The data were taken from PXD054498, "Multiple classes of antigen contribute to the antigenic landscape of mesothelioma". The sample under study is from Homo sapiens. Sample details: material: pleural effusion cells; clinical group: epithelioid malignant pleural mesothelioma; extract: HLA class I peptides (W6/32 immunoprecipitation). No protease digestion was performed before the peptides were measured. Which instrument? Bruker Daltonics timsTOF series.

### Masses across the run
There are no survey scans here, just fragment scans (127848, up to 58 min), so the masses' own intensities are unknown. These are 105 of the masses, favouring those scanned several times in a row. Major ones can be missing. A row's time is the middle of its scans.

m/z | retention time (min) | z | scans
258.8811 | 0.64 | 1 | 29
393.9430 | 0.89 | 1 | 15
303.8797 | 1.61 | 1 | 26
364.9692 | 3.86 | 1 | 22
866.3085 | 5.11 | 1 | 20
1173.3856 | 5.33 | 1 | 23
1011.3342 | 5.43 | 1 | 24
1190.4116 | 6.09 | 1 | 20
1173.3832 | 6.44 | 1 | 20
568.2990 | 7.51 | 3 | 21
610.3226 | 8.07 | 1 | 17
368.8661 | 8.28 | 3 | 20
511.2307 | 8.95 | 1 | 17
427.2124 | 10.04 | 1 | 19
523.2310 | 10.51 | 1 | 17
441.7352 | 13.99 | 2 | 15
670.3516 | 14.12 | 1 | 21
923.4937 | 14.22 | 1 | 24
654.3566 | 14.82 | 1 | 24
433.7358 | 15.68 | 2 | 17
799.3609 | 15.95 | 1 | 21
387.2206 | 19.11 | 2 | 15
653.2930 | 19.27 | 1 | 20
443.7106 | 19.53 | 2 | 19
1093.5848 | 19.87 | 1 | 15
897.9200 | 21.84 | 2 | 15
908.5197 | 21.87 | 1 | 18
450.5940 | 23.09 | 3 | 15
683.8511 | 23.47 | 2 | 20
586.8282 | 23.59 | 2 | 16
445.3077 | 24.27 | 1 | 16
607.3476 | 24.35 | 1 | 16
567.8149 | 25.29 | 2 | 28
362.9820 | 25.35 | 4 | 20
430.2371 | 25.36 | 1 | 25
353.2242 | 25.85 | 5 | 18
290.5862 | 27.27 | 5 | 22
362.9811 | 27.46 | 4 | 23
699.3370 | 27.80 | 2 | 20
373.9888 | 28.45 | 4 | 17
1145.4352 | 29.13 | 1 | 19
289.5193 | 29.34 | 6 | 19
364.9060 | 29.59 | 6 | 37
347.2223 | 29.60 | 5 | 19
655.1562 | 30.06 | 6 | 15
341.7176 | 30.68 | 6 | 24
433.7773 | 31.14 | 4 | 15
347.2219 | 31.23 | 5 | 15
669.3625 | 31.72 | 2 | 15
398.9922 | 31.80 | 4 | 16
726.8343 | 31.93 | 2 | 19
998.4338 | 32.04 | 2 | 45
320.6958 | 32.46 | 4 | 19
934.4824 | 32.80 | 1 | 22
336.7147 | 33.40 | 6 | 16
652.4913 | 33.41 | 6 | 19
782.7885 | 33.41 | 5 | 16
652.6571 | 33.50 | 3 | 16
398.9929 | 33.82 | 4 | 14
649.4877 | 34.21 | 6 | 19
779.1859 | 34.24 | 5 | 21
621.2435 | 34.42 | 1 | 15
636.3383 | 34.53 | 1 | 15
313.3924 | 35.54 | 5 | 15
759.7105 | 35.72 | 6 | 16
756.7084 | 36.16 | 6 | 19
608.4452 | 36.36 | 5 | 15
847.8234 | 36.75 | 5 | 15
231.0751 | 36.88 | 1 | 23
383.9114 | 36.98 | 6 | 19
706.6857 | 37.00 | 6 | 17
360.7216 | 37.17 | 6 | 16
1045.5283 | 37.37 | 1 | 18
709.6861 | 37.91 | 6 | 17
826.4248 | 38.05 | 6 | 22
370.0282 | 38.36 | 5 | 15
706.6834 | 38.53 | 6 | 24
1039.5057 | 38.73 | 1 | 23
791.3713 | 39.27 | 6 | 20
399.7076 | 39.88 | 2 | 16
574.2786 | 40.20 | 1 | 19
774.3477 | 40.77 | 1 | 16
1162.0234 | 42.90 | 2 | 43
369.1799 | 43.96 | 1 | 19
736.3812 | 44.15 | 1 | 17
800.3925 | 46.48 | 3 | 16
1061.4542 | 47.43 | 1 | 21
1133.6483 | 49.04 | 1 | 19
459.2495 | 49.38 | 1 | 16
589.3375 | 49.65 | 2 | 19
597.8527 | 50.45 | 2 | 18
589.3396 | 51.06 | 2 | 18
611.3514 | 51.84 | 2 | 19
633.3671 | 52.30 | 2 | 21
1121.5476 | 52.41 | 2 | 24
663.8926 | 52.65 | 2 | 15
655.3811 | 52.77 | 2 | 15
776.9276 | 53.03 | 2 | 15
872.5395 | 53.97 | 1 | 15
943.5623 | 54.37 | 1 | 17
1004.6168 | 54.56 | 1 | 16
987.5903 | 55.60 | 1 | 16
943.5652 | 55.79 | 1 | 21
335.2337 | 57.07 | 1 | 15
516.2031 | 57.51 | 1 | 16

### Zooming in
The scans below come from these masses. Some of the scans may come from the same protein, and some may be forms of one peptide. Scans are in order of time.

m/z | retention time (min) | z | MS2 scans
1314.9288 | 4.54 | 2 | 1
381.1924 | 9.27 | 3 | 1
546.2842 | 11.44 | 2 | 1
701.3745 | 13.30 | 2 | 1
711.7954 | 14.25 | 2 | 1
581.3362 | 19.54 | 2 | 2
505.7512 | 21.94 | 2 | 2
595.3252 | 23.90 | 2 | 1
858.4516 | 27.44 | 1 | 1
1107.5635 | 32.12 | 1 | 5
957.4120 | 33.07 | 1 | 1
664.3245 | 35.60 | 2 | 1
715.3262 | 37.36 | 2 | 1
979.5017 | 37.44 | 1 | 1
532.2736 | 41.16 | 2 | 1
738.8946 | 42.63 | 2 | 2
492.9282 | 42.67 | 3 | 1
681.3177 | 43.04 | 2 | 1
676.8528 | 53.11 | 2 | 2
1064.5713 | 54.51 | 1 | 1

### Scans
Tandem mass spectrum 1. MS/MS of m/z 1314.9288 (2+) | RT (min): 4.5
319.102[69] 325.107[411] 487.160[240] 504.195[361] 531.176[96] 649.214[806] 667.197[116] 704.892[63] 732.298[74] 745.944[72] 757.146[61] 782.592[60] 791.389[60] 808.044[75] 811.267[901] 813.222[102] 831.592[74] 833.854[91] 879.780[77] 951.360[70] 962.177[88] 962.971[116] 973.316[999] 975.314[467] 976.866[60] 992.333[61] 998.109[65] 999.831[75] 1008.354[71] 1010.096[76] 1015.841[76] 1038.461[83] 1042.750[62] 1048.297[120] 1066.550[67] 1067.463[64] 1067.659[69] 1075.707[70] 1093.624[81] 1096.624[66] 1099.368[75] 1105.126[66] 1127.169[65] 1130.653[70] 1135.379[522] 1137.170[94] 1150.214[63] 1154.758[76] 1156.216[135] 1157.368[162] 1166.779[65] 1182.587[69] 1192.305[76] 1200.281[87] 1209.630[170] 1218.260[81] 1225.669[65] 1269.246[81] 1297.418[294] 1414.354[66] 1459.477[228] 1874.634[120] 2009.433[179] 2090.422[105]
Proposed sequence: unidentified

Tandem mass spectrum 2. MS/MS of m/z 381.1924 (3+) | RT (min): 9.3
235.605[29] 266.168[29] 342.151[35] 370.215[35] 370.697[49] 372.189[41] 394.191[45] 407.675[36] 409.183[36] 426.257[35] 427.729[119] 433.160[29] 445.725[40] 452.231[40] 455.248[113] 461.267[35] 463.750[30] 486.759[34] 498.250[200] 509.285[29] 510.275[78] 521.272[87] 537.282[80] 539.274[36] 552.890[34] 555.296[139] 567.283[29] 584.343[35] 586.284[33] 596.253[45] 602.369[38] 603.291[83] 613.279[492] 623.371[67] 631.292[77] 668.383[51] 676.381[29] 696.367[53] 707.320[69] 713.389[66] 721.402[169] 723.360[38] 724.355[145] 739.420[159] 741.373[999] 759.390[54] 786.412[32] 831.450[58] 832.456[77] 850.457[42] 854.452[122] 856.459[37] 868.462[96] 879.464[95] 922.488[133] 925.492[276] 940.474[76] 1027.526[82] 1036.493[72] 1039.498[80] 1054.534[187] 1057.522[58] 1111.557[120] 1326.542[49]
Proposed sequence: SEALKDRHW, 99%
Source protein: Cytoplasmic dynein 1 heavy chain 1 (DYNC1H1, Q14204)
Fragment matches: y2 342.15; internal DRH 409.18; y6++ 427.73; y3 498.25; internal KDRH 537.28; y4-NH3 596.25; y4 613.28; y5-H2O 723.36; y5-NH3 724.36; y5 741.37; y6 854.45; y7 925.49; y8 1054.53

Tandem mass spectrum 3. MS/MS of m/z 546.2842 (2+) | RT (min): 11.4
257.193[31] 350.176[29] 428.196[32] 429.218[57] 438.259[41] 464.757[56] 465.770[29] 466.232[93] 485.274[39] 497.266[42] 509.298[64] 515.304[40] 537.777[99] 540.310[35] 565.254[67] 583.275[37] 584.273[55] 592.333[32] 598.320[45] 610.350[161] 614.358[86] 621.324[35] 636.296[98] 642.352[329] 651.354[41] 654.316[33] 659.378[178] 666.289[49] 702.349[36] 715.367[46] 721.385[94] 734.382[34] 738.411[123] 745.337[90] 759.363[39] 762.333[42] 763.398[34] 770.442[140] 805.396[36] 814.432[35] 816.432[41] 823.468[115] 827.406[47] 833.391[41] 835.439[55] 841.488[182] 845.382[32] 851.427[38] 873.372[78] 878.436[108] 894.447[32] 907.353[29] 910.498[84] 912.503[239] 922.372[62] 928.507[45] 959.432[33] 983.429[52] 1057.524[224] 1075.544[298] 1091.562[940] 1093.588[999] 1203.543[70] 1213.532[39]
Proposed sequence: [Gln->pyro-Glu]-QELQTAKKY, 90%
Source protein: Charged multivesicular body protein 4a (CHMP4A, Q9BY43)
Fragment matches: y3 438.26; y4 509.30; precursor-NH3++ 537.78; b5-H2O 565.25; b5 583.28; y5-H2O 592.33; y5 610.35; b6-H2O 636.30; b6 654.32; y6-NH3 721.39; y6 738.41; b8 910.50; precursor 1091.56

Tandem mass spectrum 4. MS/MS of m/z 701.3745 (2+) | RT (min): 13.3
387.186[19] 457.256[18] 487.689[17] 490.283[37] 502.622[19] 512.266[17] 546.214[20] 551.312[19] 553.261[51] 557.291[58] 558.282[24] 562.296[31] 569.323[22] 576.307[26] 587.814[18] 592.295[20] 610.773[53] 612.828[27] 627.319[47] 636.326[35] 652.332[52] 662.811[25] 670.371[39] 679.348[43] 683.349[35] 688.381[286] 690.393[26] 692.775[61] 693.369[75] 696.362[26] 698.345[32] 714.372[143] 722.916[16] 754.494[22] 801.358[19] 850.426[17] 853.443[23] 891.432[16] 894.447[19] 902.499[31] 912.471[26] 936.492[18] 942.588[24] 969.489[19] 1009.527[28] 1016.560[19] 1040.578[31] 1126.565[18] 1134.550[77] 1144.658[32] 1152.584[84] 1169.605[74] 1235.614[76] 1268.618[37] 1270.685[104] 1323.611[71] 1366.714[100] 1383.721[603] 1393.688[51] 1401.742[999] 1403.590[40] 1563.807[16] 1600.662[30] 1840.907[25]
Proposed sequence: QEKNTLPTKETI, 99%
Source protein: Thymosin beta-10 (TMSB10, P63313)
Fragment matches: y4 490.28; b9-NH3++ 512.27; internal PTKET 557.29; b10-H2O++ 576.31; b11-NH3++ 627.32; y6-H2O 670.37; y6 688.38; b6-H2O 696.36; b6 714.37; b8-H2O 894.45; y8 902.50; b8 912.47; y9 1016.56; b9 1040.58; y10 1144.66; b10-NH3 1152.58; b10 1169.61; precursor 1401.74

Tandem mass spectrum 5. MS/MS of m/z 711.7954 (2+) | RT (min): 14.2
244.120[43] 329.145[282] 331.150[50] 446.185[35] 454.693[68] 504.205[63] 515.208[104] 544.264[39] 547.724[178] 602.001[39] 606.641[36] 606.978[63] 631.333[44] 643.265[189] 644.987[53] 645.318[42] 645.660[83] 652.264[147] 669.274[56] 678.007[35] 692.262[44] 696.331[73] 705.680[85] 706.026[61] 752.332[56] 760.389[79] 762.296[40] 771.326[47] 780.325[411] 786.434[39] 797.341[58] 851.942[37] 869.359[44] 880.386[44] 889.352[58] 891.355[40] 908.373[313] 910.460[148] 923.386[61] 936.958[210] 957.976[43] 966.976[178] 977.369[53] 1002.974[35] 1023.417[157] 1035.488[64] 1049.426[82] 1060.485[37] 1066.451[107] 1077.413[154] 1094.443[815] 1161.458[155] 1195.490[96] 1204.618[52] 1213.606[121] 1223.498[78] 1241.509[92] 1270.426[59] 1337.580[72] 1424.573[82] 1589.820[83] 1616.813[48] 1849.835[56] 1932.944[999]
Proposed sequence: IPMM[Oxidation]YQQGEFY, 55%; alternatively IPM[Oxidation]MYQQGEFY, 35%
The site of the modification is ambiguous.
Source protein: Neuroserpin (SERPINI1, Q99574)
Fragment matches for the first candidate: y2 329.15; y4 515.21; y5 643.27; b5 652.26; a6 752.33; b6-H2O 762.30; y6 771.33; b6 780.33; a7 880.39; b7-NH3 891.36; b7 908.37; a9 1066.45; b9-NH3 1077.41; b9 1094.44; b10-H2O 1223.50; b10 1241.51

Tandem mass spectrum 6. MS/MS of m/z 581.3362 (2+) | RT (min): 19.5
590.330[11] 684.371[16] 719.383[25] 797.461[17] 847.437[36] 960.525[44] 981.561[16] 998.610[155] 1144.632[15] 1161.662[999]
Proposed sequence: AIIQERLRY, 60%
Source protein: Cytoplasmic dynein 1 heavy chain 1 (DYNC1H1, Q14204), if the peptide is right
Fragment matches: y4-NH3 590.33; y5-NH3 719.38; y6-NH3 847.44; y7-NH3 960.53; precursor 1161.66

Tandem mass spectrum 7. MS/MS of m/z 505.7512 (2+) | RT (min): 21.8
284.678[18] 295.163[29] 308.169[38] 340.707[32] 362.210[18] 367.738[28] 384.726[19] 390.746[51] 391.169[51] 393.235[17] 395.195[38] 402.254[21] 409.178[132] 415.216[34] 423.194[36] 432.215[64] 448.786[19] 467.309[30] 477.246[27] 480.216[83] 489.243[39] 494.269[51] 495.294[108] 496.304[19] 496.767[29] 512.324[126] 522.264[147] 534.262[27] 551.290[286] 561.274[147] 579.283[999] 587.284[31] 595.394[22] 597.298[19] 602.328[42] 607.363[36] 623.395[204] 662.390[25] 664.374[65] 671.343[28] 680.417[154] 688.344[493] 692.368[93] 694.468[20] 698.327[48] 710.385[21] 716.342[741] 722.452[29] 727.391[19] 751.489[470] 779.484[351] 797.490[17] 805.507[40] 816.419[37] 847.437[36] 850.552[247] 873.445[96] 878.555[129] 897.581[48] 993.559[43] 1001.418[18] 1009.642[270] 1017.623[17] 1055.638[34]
Proposed sequence: HGVDLGHIY, 99%
Source protein: Prostaglandin G/H synthase 1 (PTGS1, P23219)
Fragment matches: y2 295.16; internal LGH 308.17; b4-H2O 391.17; b4 409.18; b8++ 415.22; internal DLGH 423.19; y3 432.22; y4 489.24; a5 494.27; b5 522.26; a6 551.29; b6-H2O 561.27; b6 579.28; y5 602.33; a7 688.34; b7-H2O 698.33; b7 716.34; y7 816.42; y8 873.45
Further peaks fit a co-eluting peptide: RPQLKGVVL [z=2] - b4 495.29; b5 623.40; b6 680.42; b7 779.48; b8 878.56

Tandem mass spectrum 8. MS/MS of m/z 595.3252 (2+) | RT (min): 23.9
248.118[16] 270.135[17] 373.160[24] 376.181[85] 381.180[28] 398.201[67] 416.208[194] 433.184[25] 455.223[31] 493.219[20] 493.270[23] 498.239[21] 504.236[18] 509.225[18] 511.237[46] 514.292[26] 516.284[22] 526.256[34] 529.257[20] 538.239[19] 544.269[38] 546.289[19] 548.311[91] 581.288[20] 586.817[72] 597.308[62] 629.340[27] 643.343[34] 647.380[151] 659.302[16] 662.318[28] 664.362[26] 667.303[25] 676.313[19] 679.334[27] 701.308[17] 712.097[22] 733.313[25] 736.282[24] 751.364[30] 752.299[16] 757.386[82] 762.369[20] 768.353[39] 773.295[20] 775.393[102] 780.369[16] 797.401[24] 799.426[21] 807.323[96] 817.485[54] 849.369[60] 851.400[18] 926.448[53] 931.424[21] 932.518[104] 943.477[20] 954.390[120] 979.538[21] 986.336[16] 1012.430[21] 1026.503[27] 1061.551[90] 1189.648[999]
Proposed sequence: KEDGIVPLRY, 99%
Source protein: Thioredoxin-like protein 1 (TXNL1, O43396)
Fragment matches: y4 548.31; precursor-NH3++ 586.82; y5 647.38; y7 817.49; y8 932.52; y9 1061.55; precursor 1189.65

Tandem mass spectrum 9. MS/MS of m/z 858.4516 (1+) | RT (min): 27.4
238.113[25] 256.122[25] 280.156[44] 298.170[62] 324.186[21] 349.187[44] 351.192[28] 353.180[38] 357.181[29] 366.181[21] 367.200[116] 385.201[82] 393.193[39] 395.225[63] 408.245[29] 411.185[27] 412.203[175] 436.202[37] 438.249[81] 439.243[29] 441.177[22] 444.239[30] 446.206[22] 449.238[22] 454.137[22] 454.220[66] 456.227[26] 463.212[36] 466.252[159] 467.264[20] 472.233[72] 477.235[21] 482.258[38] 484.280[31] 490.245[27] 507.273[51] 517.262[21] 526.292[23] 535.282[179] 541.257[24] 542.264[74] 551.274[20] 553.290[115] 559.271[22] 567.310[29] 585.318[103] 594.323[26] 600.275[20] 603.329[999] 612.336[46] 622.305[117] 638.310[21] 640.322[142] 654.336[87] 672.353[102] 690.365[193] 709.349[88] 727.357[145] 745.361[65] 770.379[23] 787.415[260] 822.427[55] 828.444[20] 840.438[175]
Proposed sequence: APSPLSSSL, 50%; alternatively APSPTVSSL, 50%
Different peptides fit this precursor.
Source protein: SH3 domain-containing kinase-binding protein 1 (SH3KBP1, Q96B97), if the peptide is right
Fragment matches for the first candidate: b3 256.12; internal SPL 298.17; b4 353.18; internal SPLS 385.20; y4 393.19; internal PSPL 395.23; b5 466.25; internal PLSSS 472.23; internal PSPLS 482.26; b6-H2O 535.28; b6 553.29; y6-H2O 585.32; y6 603.33; a7 612.34; b7-H2O 622.31; b7 640.32; y7-H2O 672.35; y7 690.37; b8-H2O 709.35; b8 727.36; y8 787.42; precursor-H2O 840.44

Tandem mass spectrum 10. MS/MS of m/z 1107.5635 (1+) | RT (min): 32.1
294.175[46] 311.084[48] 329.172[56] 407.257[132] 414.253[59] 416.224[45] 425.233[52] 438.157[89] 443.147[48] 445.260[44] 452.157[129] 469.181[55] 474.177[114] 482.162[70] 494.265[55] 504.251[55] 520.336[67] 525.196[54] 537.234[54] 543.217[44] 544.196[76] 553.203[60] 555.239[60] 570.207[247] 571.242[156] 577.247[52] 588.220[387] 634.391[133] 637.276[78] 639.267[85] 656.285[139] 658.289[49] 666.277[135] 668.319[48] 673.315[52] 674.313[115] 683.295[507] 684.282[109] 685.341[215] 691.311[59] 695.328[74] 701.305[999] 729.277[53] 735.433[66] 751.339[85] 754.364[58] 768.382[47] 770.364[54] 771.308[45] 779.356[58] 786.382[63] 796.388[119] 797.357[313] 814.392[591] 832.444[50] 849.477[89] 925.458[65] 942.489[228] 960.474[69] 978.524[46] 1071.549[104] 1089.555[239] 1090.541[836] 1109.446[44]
Proposed sequence: EENTNILKF, 99%
Source protein: Tropomodulin-3 (TMOD3, Q9NYL9)
Fragment matches: y2 294.18; y3 407.26; b4 474.18; y4 520.34; b5-H2O 570.21; b5 588.22; y5 634.39; a6 673.32; b6-H2O 683.30; b6-NH3 684.28; b6 701.31; y6 735.43; a7 786.38; b7-H2O 796.39; b7-NH3 797.36; b7 814.39; y7-NH3 832.44; y7 849.48; b8-NH3 925.46; b8 942.49; y8-H2O 960.47; y8 978.52; precursor-H2O 1089.56; precursor-NH3 1090.54

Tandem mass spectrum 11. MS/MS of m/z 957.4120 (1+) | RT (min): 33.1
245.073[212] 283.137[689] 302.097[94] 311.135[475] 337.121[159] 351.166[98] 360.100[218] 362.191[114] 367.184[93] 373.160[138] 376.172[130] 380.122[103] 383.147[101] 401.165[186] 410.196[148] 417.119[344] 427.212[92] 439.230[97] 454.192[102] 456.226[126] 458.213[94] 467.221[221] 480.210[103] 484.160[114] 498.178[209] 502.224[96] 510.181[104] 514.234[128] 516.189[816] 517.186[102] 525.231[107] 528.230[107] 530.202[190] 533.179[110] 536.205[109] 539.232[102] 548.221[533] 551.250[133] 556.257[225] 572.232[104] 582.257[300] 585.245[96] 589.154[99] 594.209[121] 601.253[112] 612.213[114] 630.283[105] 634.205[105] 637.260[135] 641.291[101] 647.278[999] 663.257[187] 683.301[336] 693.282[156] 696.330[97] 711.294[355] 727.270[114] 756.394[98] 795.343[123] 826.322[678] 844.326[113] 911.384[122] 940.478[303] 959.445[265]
Proposed sequence: YFVGDEDL, 99%
Source protein: Cytoplasmic dynein 1 heavy chain 1 (DYNC1H1, Q14204)
Fragment matches: a2 283.14; internal GDE 302.10; b2 311.14; internal DED 360.10; y3 376.17; internal VGDE 401.17; b3 410.20; internal GDED 417.12; a4 439.23; b4 467.22; y5-H2O 530.20; y5 548.22; b5 582.26; y6 647.28; a6 683.30; b6-H2O 693.28; b6 711.29; b7 826.32

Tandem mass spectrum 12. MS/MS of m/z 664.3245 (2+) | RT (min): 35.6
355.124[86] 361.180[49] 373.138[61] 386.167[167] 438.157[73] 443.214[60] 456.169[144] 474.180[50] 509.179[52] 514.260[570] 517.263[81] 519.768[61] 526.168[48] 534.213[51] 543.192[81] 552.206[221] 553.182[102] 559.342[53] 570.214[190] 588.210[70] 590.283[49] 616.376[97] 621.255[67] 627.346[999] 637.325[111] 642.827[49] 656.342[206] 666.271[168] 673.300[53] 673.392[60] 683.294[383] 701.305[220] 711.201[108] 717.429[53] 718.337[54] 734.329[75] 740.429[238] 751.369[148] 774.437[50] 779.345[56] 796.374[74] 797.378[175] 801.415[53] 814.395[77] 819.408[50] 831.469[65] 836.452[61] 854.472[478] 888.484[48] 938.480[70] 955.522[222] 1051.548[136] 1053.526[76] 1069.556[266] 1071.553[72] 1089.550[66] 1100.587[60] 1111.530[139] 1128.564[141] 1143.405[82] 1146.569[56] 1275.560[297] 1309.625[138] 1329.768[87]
Relative to scan 10, the neutral mass is about 220.08 Da heavier. Shared peaks include that scan's b4, b6 and b7. Shifted by that mass: that scan's y2 to 514.26 (y4 here), y3 to 627.35 (y5 here), y4 to 740.43 (y6 here), y5 to 854.47 (y7 here), y6 to 955.52 (y8 here).
Proposed sequence: EENTNILKFGY, 99%
Source protein: Tropomodulin-3 (TMOD3, Q9NYL9)
Fragment matches: b3-H2O 355.12; b3 373.14; y3 386.17; b4-H2O 456.17; b4 474.18; y4 514.26; b5-H2O 570.21; y5 627.35; b6-H2O 683.29; b6 701.31; y6 740.43; b7-H2O 796.37; b7 814.40; y7 854.47; y8-NH3 938.48; y8 955.52; y9-H2O 1051.55; y9 1069.56; b9-H2O 1071.55; b9 1089.55; b10-H2O 1128.56; b10 1146.57

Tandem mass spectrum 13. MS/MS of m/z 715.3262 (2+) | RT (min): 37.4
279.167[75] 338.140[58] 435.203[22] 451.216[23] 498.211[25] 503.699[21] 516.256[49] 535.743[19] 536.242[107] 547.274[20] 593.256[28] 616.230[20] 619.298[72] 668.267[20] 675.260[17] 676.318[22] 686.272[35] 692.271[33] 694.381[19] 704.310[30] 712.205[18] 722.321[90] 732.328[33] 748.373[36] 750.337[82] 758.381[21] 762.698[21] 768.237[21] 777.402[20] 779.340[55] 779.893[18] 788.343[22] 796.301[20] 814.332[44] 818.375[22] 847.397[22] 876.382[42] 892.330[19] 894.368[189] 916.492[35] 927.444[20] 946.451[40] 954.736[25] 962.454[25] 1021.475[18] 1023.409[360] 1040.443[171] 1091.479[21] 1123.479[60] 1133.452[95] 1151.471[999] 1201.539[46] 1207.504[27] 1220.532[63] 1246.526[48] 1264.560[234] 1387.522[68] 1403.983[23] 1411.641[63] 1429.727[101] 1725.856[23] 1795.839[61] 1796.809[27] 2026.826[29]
Proposed sequence: AEHPTWGDEQLF, 90%
Source protein: Prostaglandin G/H synthase 1 (PTGS1, P23219)
Fragment matches: y2 279.17; b3 338.14; b4 435.20; b5 536.24; internal PTWGDE 686.27; b6-H2O 704.31; b6 722.32; b7 779.34; b8 894.37; b9 1023.41; a10 1123.48; b10-H2O 1133.45; b10 1151.47; b11-H2O 1246.53; b11 1264.56

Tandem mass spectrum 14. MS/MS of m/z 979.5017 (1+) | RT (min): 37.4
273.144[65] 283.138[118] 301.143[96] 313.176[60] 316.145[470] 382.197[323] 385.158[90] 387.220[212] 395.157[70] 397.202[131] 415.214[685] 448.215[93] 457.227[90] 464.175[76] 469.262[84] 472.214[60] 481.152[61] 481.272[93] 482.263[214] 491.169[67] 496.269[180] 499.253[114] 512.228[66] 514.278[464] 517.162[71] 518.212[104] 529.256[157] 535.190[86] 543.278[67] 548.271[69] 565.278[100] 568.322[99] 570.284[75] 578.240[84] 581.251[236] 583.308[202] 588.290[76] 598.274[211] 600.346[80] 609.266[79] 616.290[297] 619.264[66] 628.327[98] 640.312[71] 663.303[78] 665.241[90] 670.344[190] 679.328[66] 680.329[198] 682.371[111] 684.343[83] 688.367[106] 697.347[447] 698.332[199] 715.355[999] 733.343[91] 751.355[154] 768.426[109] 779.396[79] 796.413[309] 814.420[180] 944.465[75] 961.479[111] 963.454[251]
Proposed sequence: SEVVVNSVF, 99%
Source protein: Transmembrane protein 131-like (TMEM131L, A2VDJ0)
Fragment matches: internal VNS-H2O 283.14; internal VNS 301.14; b3 316.15; a4 387.22; b4-H2O 397.20; b4 415.21; y4-H2O 448.22; b5-H2O 496.27; b5 514.28; y5-NH3 548.27; y5 565.28; b6 628.33; b7-H2O 697.35; b7-NH3 698.33; b7 715.36; b8-H2O 796.41; b8 814.42; precursor-H2O 961.48

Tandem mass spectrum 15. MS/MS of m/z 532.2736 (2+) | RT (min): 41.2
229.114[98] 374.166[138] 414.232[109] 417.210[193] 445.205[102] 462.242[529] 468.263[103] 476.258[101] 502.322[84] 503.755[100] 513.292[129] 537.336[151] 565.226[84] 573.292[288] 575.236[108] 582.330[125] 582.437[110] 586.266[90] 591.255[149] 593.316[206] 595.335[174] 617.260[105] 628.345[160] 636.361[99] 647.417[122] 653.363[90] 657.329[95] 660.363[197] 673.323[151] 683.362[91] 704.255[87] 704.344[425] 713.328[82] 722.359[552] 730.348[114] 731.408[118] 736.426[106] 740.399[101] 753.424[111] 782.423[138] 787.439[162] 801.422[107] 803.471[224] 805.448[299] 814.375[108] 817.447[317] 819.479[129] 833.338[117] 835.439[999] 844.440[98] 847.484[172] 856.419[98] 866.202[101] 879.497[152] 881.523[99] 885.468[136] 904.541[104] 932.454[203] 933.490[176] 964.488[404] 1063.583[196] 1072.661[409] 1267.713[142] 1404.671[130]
Proposed sequence: VELEMAKML, 99%
Source protein: Tropomodulin-3 (TMOD3, Q9NYL9)
Fragment matches: b2 229.11; internal LEMA 445.21; y5 593.32; b6 673.32; y6-H2O 704.34; y6 722.36; b7 801.42; y7-H2O 817.45; y7 835.44; b8 932.45; y8 964.49

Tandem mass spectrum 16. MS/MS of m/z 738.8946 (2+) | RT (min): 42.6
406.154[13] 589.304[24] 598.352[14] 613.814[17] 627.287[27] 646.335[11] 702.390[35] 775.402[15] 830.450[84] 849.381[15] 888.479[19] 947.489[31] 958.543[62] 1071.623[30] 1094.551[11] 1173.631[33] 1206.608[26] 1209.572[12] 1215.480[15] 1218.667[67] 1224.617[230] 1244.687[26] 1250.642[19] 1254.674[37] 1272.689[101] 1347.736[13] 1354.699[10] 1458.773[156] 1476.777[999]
Proposed sequence: EEFLKQIREVW, 99%
Source protein: Cytoplasmic dynein 1 heavy chain 1 (DYNC1H1, Q14204)
Fragment matches: b3 406.15; y4 589.30; y5 702.39; b6 775.40; y6 830.45; b7 888.48; y7 958.54; y8 1071.62; b9 1173.63; a10 1244.69; b10-H2O 1254.67; b10 1272.69; y10 1347.74; precursor 1476.78

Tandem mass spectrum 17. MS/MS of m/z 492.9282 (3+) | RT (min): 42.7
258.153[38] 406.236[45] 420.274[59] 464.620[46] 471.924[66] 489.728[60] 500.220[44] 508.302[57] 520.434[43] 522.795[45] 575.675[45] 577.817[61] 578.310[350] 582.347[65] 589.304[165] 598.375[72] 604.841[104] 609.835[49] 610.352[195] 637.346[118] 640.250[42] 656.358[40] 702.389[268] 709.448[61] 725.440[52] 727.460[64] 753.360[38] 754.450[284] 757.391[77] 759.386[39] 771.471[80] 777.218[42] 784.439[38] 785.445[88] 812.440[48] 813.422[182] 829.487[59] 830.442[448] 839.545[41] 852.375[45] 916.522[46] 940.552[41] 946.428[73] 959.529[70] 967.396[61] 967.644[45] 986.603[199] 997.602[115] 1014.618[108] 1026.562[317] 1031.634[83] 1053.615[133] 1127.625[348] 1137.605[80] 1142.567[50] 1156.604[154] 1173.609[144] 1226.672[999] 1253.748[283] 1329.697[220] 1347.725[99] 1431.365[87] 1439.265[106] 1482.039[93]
Same neutral mass as scan 16, at another charge and at about the same time. Recurring here: that scan's b9, y4, y5, y6 and y10.
Proposed sequence: EEFLKQIREVW, 99%
Source protein: Cytoplasmic dynein 1 heavy chain 1 (DYNC1H1, Q14204)
Fragment matches: b8++ 522.80; b9-H2O++ 578.31; y4 589.30; y9++ 609.84; y5 702.39; b6-H2O 757.39; y6-H2O 812.44; y6-NH3 813.42; y6 830.44; b8-H2O 1026.56; y8-H2O 1053.62; b9-NH3 1156.60; b9 1173.61; y10-H2O 1329.70; y10 1347.73

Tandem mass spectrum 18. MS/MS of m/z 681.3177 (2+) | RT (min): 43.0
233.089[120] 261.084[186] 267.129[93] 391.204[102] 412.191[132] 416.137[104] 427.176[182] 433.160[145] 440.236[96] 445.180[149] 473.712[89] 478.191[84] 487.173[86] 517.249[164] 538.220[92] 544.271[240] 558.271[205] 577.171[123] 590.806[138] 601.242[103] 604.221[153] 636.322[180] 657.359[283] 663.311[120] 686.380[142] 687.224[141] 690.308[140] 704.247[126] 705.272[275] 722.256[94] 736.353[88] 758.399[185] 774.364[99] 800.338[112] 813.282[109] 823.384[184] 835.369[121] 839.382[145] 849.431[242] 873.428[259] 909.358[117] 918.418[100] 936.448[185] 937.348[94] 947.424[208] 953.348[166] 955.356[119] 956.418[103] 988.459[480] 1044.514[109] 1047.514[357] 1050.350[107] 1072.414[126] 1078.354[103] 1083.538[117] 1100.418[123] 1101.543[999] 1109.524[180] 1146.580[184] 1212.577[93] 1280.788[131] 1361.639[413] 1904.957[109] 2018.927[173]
Proposed sequence: MELDDTLKYSF, 99%
Source protein: Serine/threonine-protein phosphatase 2A catalytic subunit alpha isoform (PPP2CA, P67775) (or a close relative)
Fragment matches: a2 233.09; b2 261.08; y4 544.27; b5 604.22; y5 657.36; b6 705.27; y6 758.40; b7-H2O 800.34; y7 873.43; y8 988.46; y9-H2O 1083.54; y9 1101.54; b9 1109.52; y10-H2O 1212.58

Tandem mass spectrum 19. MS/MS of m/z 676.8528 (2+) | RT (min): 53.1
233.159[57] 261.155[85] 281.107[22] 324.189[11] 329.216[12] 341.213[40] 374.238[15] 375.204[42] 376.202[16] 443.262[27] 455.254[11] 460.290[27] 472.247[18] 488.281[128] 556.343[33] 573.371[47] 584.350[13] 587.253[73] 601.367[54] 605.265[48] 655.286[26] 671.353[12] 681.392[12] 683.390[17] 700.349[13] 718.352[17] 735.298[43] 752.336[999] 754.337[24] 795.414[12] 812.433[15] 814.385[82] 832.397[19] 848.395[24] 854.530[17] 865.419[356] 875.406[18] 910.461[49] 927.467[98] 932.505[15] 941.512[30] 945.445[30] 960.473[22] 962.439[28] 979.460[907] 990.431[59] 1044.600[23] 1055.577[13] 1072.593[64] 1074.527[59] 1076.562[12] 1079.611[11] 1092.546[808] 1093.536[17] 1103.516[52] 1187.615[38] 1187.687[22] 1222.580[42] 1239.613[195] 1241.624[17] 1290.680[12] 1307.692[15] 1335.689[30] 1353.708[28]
Proposed sequence: IFINLPRSMDF, 99%
Source protein: Thioredoxin-like protein 1 (TXNL1, O43396)
Fragment matches: b2 261.16; y2 281.11; internal INL 341.21; b3 374.24; internal FIN 375.20; internal FIN M+1 376.20; a4 460.29; b4 488.28; a5 573.37; internal PRSMD 587.25; b5 601.37; y5 655.29; b6-NH3 681.39; y6 752.34; y7-NH3 848.40; b7 854.53; y7 865.42; y8-NH3 962.44; y8 979.46; a9 1044.60; b9-NH3 1055.58; b9 1072.59; y9-H2O 1074.53; y9 1092.55; y9 M+1 1093.54; b10 1187.62; y10-NH3 1222.58; y10 1239.61

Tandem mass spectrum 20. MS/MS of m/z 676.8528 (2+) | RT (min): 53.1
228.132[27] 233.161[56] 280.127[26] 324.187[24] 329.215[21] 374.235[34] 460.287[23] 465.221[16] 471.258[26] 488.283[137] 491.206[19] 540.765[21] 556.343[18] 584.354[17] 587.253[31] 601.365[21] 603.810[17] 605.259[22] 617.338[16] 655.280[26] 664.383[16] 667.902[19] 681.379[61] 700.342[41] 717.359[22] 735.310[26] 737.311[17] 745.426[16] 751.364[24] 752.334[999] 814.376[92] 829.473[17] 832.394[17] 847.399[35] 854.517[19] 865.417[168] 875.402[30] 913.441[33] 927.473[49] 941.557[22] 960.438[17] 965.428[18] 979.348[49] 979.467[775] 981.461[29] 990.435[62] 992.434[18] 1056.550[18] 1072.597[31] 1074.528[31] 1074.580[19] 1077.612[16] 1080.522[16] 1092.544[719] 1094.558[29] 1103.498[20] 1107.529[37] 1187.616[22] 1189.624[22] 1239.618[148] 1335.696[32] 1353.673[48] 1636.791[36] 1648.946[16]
The same precursor as scan 19 and at about the same time. The peaks in common include that scan's b9, b10, y5, y6, y7, y8, y9 and y10.
Proposed sequence: IFINLPRSMDF, 99%
Source protein: Thioredoxin-like protein 1 (TXNL1, O43396)
Fragment matches: internal IN 228.13; a2 233.16; b3 374.24; a4 460.29; b4-NH3 471.26; b4 488.28; internal PRSMD 587.25; b5 601.37; y5 655.28; y6-NH3 735.31; y6 752.33; y7-H2O 847.40; b7 854.52; y7 865.42; b8 941.56; y8 979.47; b9 1072.60; y9-H2O 1074.53; y9 1092.54; b10 1187.62; y10 1239.62

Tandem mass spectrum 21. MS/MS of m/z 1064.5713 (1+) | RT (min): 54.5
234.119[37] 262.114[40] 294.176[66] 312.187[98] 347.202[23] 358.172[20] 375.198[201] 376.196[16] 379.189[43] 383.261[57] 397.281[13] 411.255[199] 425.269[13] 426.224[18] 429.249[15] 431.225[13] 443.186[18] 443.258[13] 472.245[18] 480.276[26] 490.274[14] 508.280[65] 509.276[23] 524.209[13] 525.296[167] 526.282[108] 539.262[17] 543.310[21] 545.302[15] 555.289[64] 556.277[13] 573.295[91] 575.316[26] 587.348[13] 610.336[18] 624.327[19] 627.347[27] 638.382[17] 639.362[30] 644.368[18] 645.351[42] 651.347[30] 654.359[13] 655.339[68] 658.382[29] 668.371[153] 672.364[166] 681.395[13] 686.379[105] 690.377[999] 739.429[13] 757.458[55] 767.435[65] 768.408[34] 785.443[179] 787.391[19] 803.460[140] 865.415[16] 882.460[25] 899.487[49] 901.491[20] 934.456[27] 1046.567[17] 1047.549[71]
Proposed sequence: NFIPTIVNF, 99%
Source protein: Cytoplasmic dynein 1 heavy chain 1 (DYNC1H1, Q14204)
Fragment matches: a2 234.12; b2 262.11; internal IPT-H2O 294.18; internal IPT 312.19; a3 347.20; b3 375.20; b3 M+1 376.20; y3 379.19; internal PTIV 411.26; internal IPTI 425.27; b4 472.25; internal PTIVN 525.30; a5 545.30; b5-H2O 555.29; b5-NH3 556.28; b5 573.30; y5-H2O 575.32; a6 658.38; b6-H2O 668.37; y6-H2O 672.36; b6 686.38; y6 690.38; a7 757.46; b7-H2O 767.44; b7-NH3 768.41; b7 785.44; y7 803.46; b8-NH3 882.46; b8 899.49; precursor-H2O 1046.57; precursor-NH3 1047.55

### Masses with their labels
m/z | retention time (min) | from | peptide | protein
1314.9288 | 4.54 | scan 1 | unlabelled | -
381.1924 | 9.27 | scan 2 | SEALKDRHW | DYNC1H1
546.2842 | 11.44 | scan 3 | [Gln->pyro-Glu]-QELQTAKKY | CHMP4A
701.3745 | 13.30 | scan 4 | QEKNTLPTKETI | TMSB10
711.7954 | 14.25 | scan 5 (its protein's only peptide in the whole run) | IPMM[Oxidation]YQQGEFY (site uncertain) | SERPINI1 (rests on one peptide)
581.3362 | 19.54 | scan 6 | AIIQERLRY (uncertain) | DYNC1H1, if the peptide is right
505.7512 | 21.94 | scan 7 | HGVDLGHIY | PTGS1
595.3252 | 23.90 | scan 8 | KEDGIVPLRY | TXNL1
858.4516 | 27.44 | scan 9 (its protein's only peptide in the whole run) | APSPLSSSL (only a guess) | SH3KBP1, if the peptide is right (rests on one peptide)
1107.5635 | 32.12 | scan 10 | EENTNILKF | TMOD3
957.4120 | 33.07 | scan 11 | YFVGDEDL | DYNC1H1
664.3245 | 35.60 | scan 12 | EENTNILKFGY | TMOD3
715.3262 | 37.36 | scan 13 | AEHPTWGDEQLF | PTGS1
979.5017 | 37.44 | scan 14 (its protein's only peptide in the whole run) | SEVVVNSVF | TMEM131L (rests on one peptide)
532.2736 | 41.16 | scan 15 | VELEMAKML | TMOD3
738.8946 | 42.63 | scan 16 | EEFLKQIREVW | DYNC1H1
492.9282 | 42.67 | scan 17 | EEFLKQIREVW | DYNC1H1
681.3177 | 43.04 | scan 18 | MELDDTLKYSF | PPP2CA (or a close relative)
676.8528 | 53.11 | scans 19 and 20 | IFINLPRSMDF | TXNL1
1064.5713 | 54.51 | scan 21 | NFIPTIVNF | DYNC1H1

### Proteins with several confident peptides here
- Scans 2, 11, 16, 17 and 21: 4 peptides of Cytoplasmic dynein 1 heavy chain 1 (DYNC1H1, Q14204). These scans cover residues 1405-1413, 1460-1470, 1630-1637 and 3346-3354 of its 4646 residues. Scan 6 may belong here too.
- Scans 7 and 13: 2 peptides of Prostaglandin G/H synthase 1 (PTGS1, P23219). These scans cover residues 225-233 and 317-328 of its 599 residues.
- Scans 8, 19 and 20: 2 peptides of Thioredoxin-like protein 1 (TXNL1, O43396). These scans cover residues 196-206 and 226-235 of its 289 residues.
- Scans 10, 12 and 15: 3 peptides of Tropomodulin-3 (TMOD3, Q9NYL9). These scans cover residues 301-320 of its 352 residues.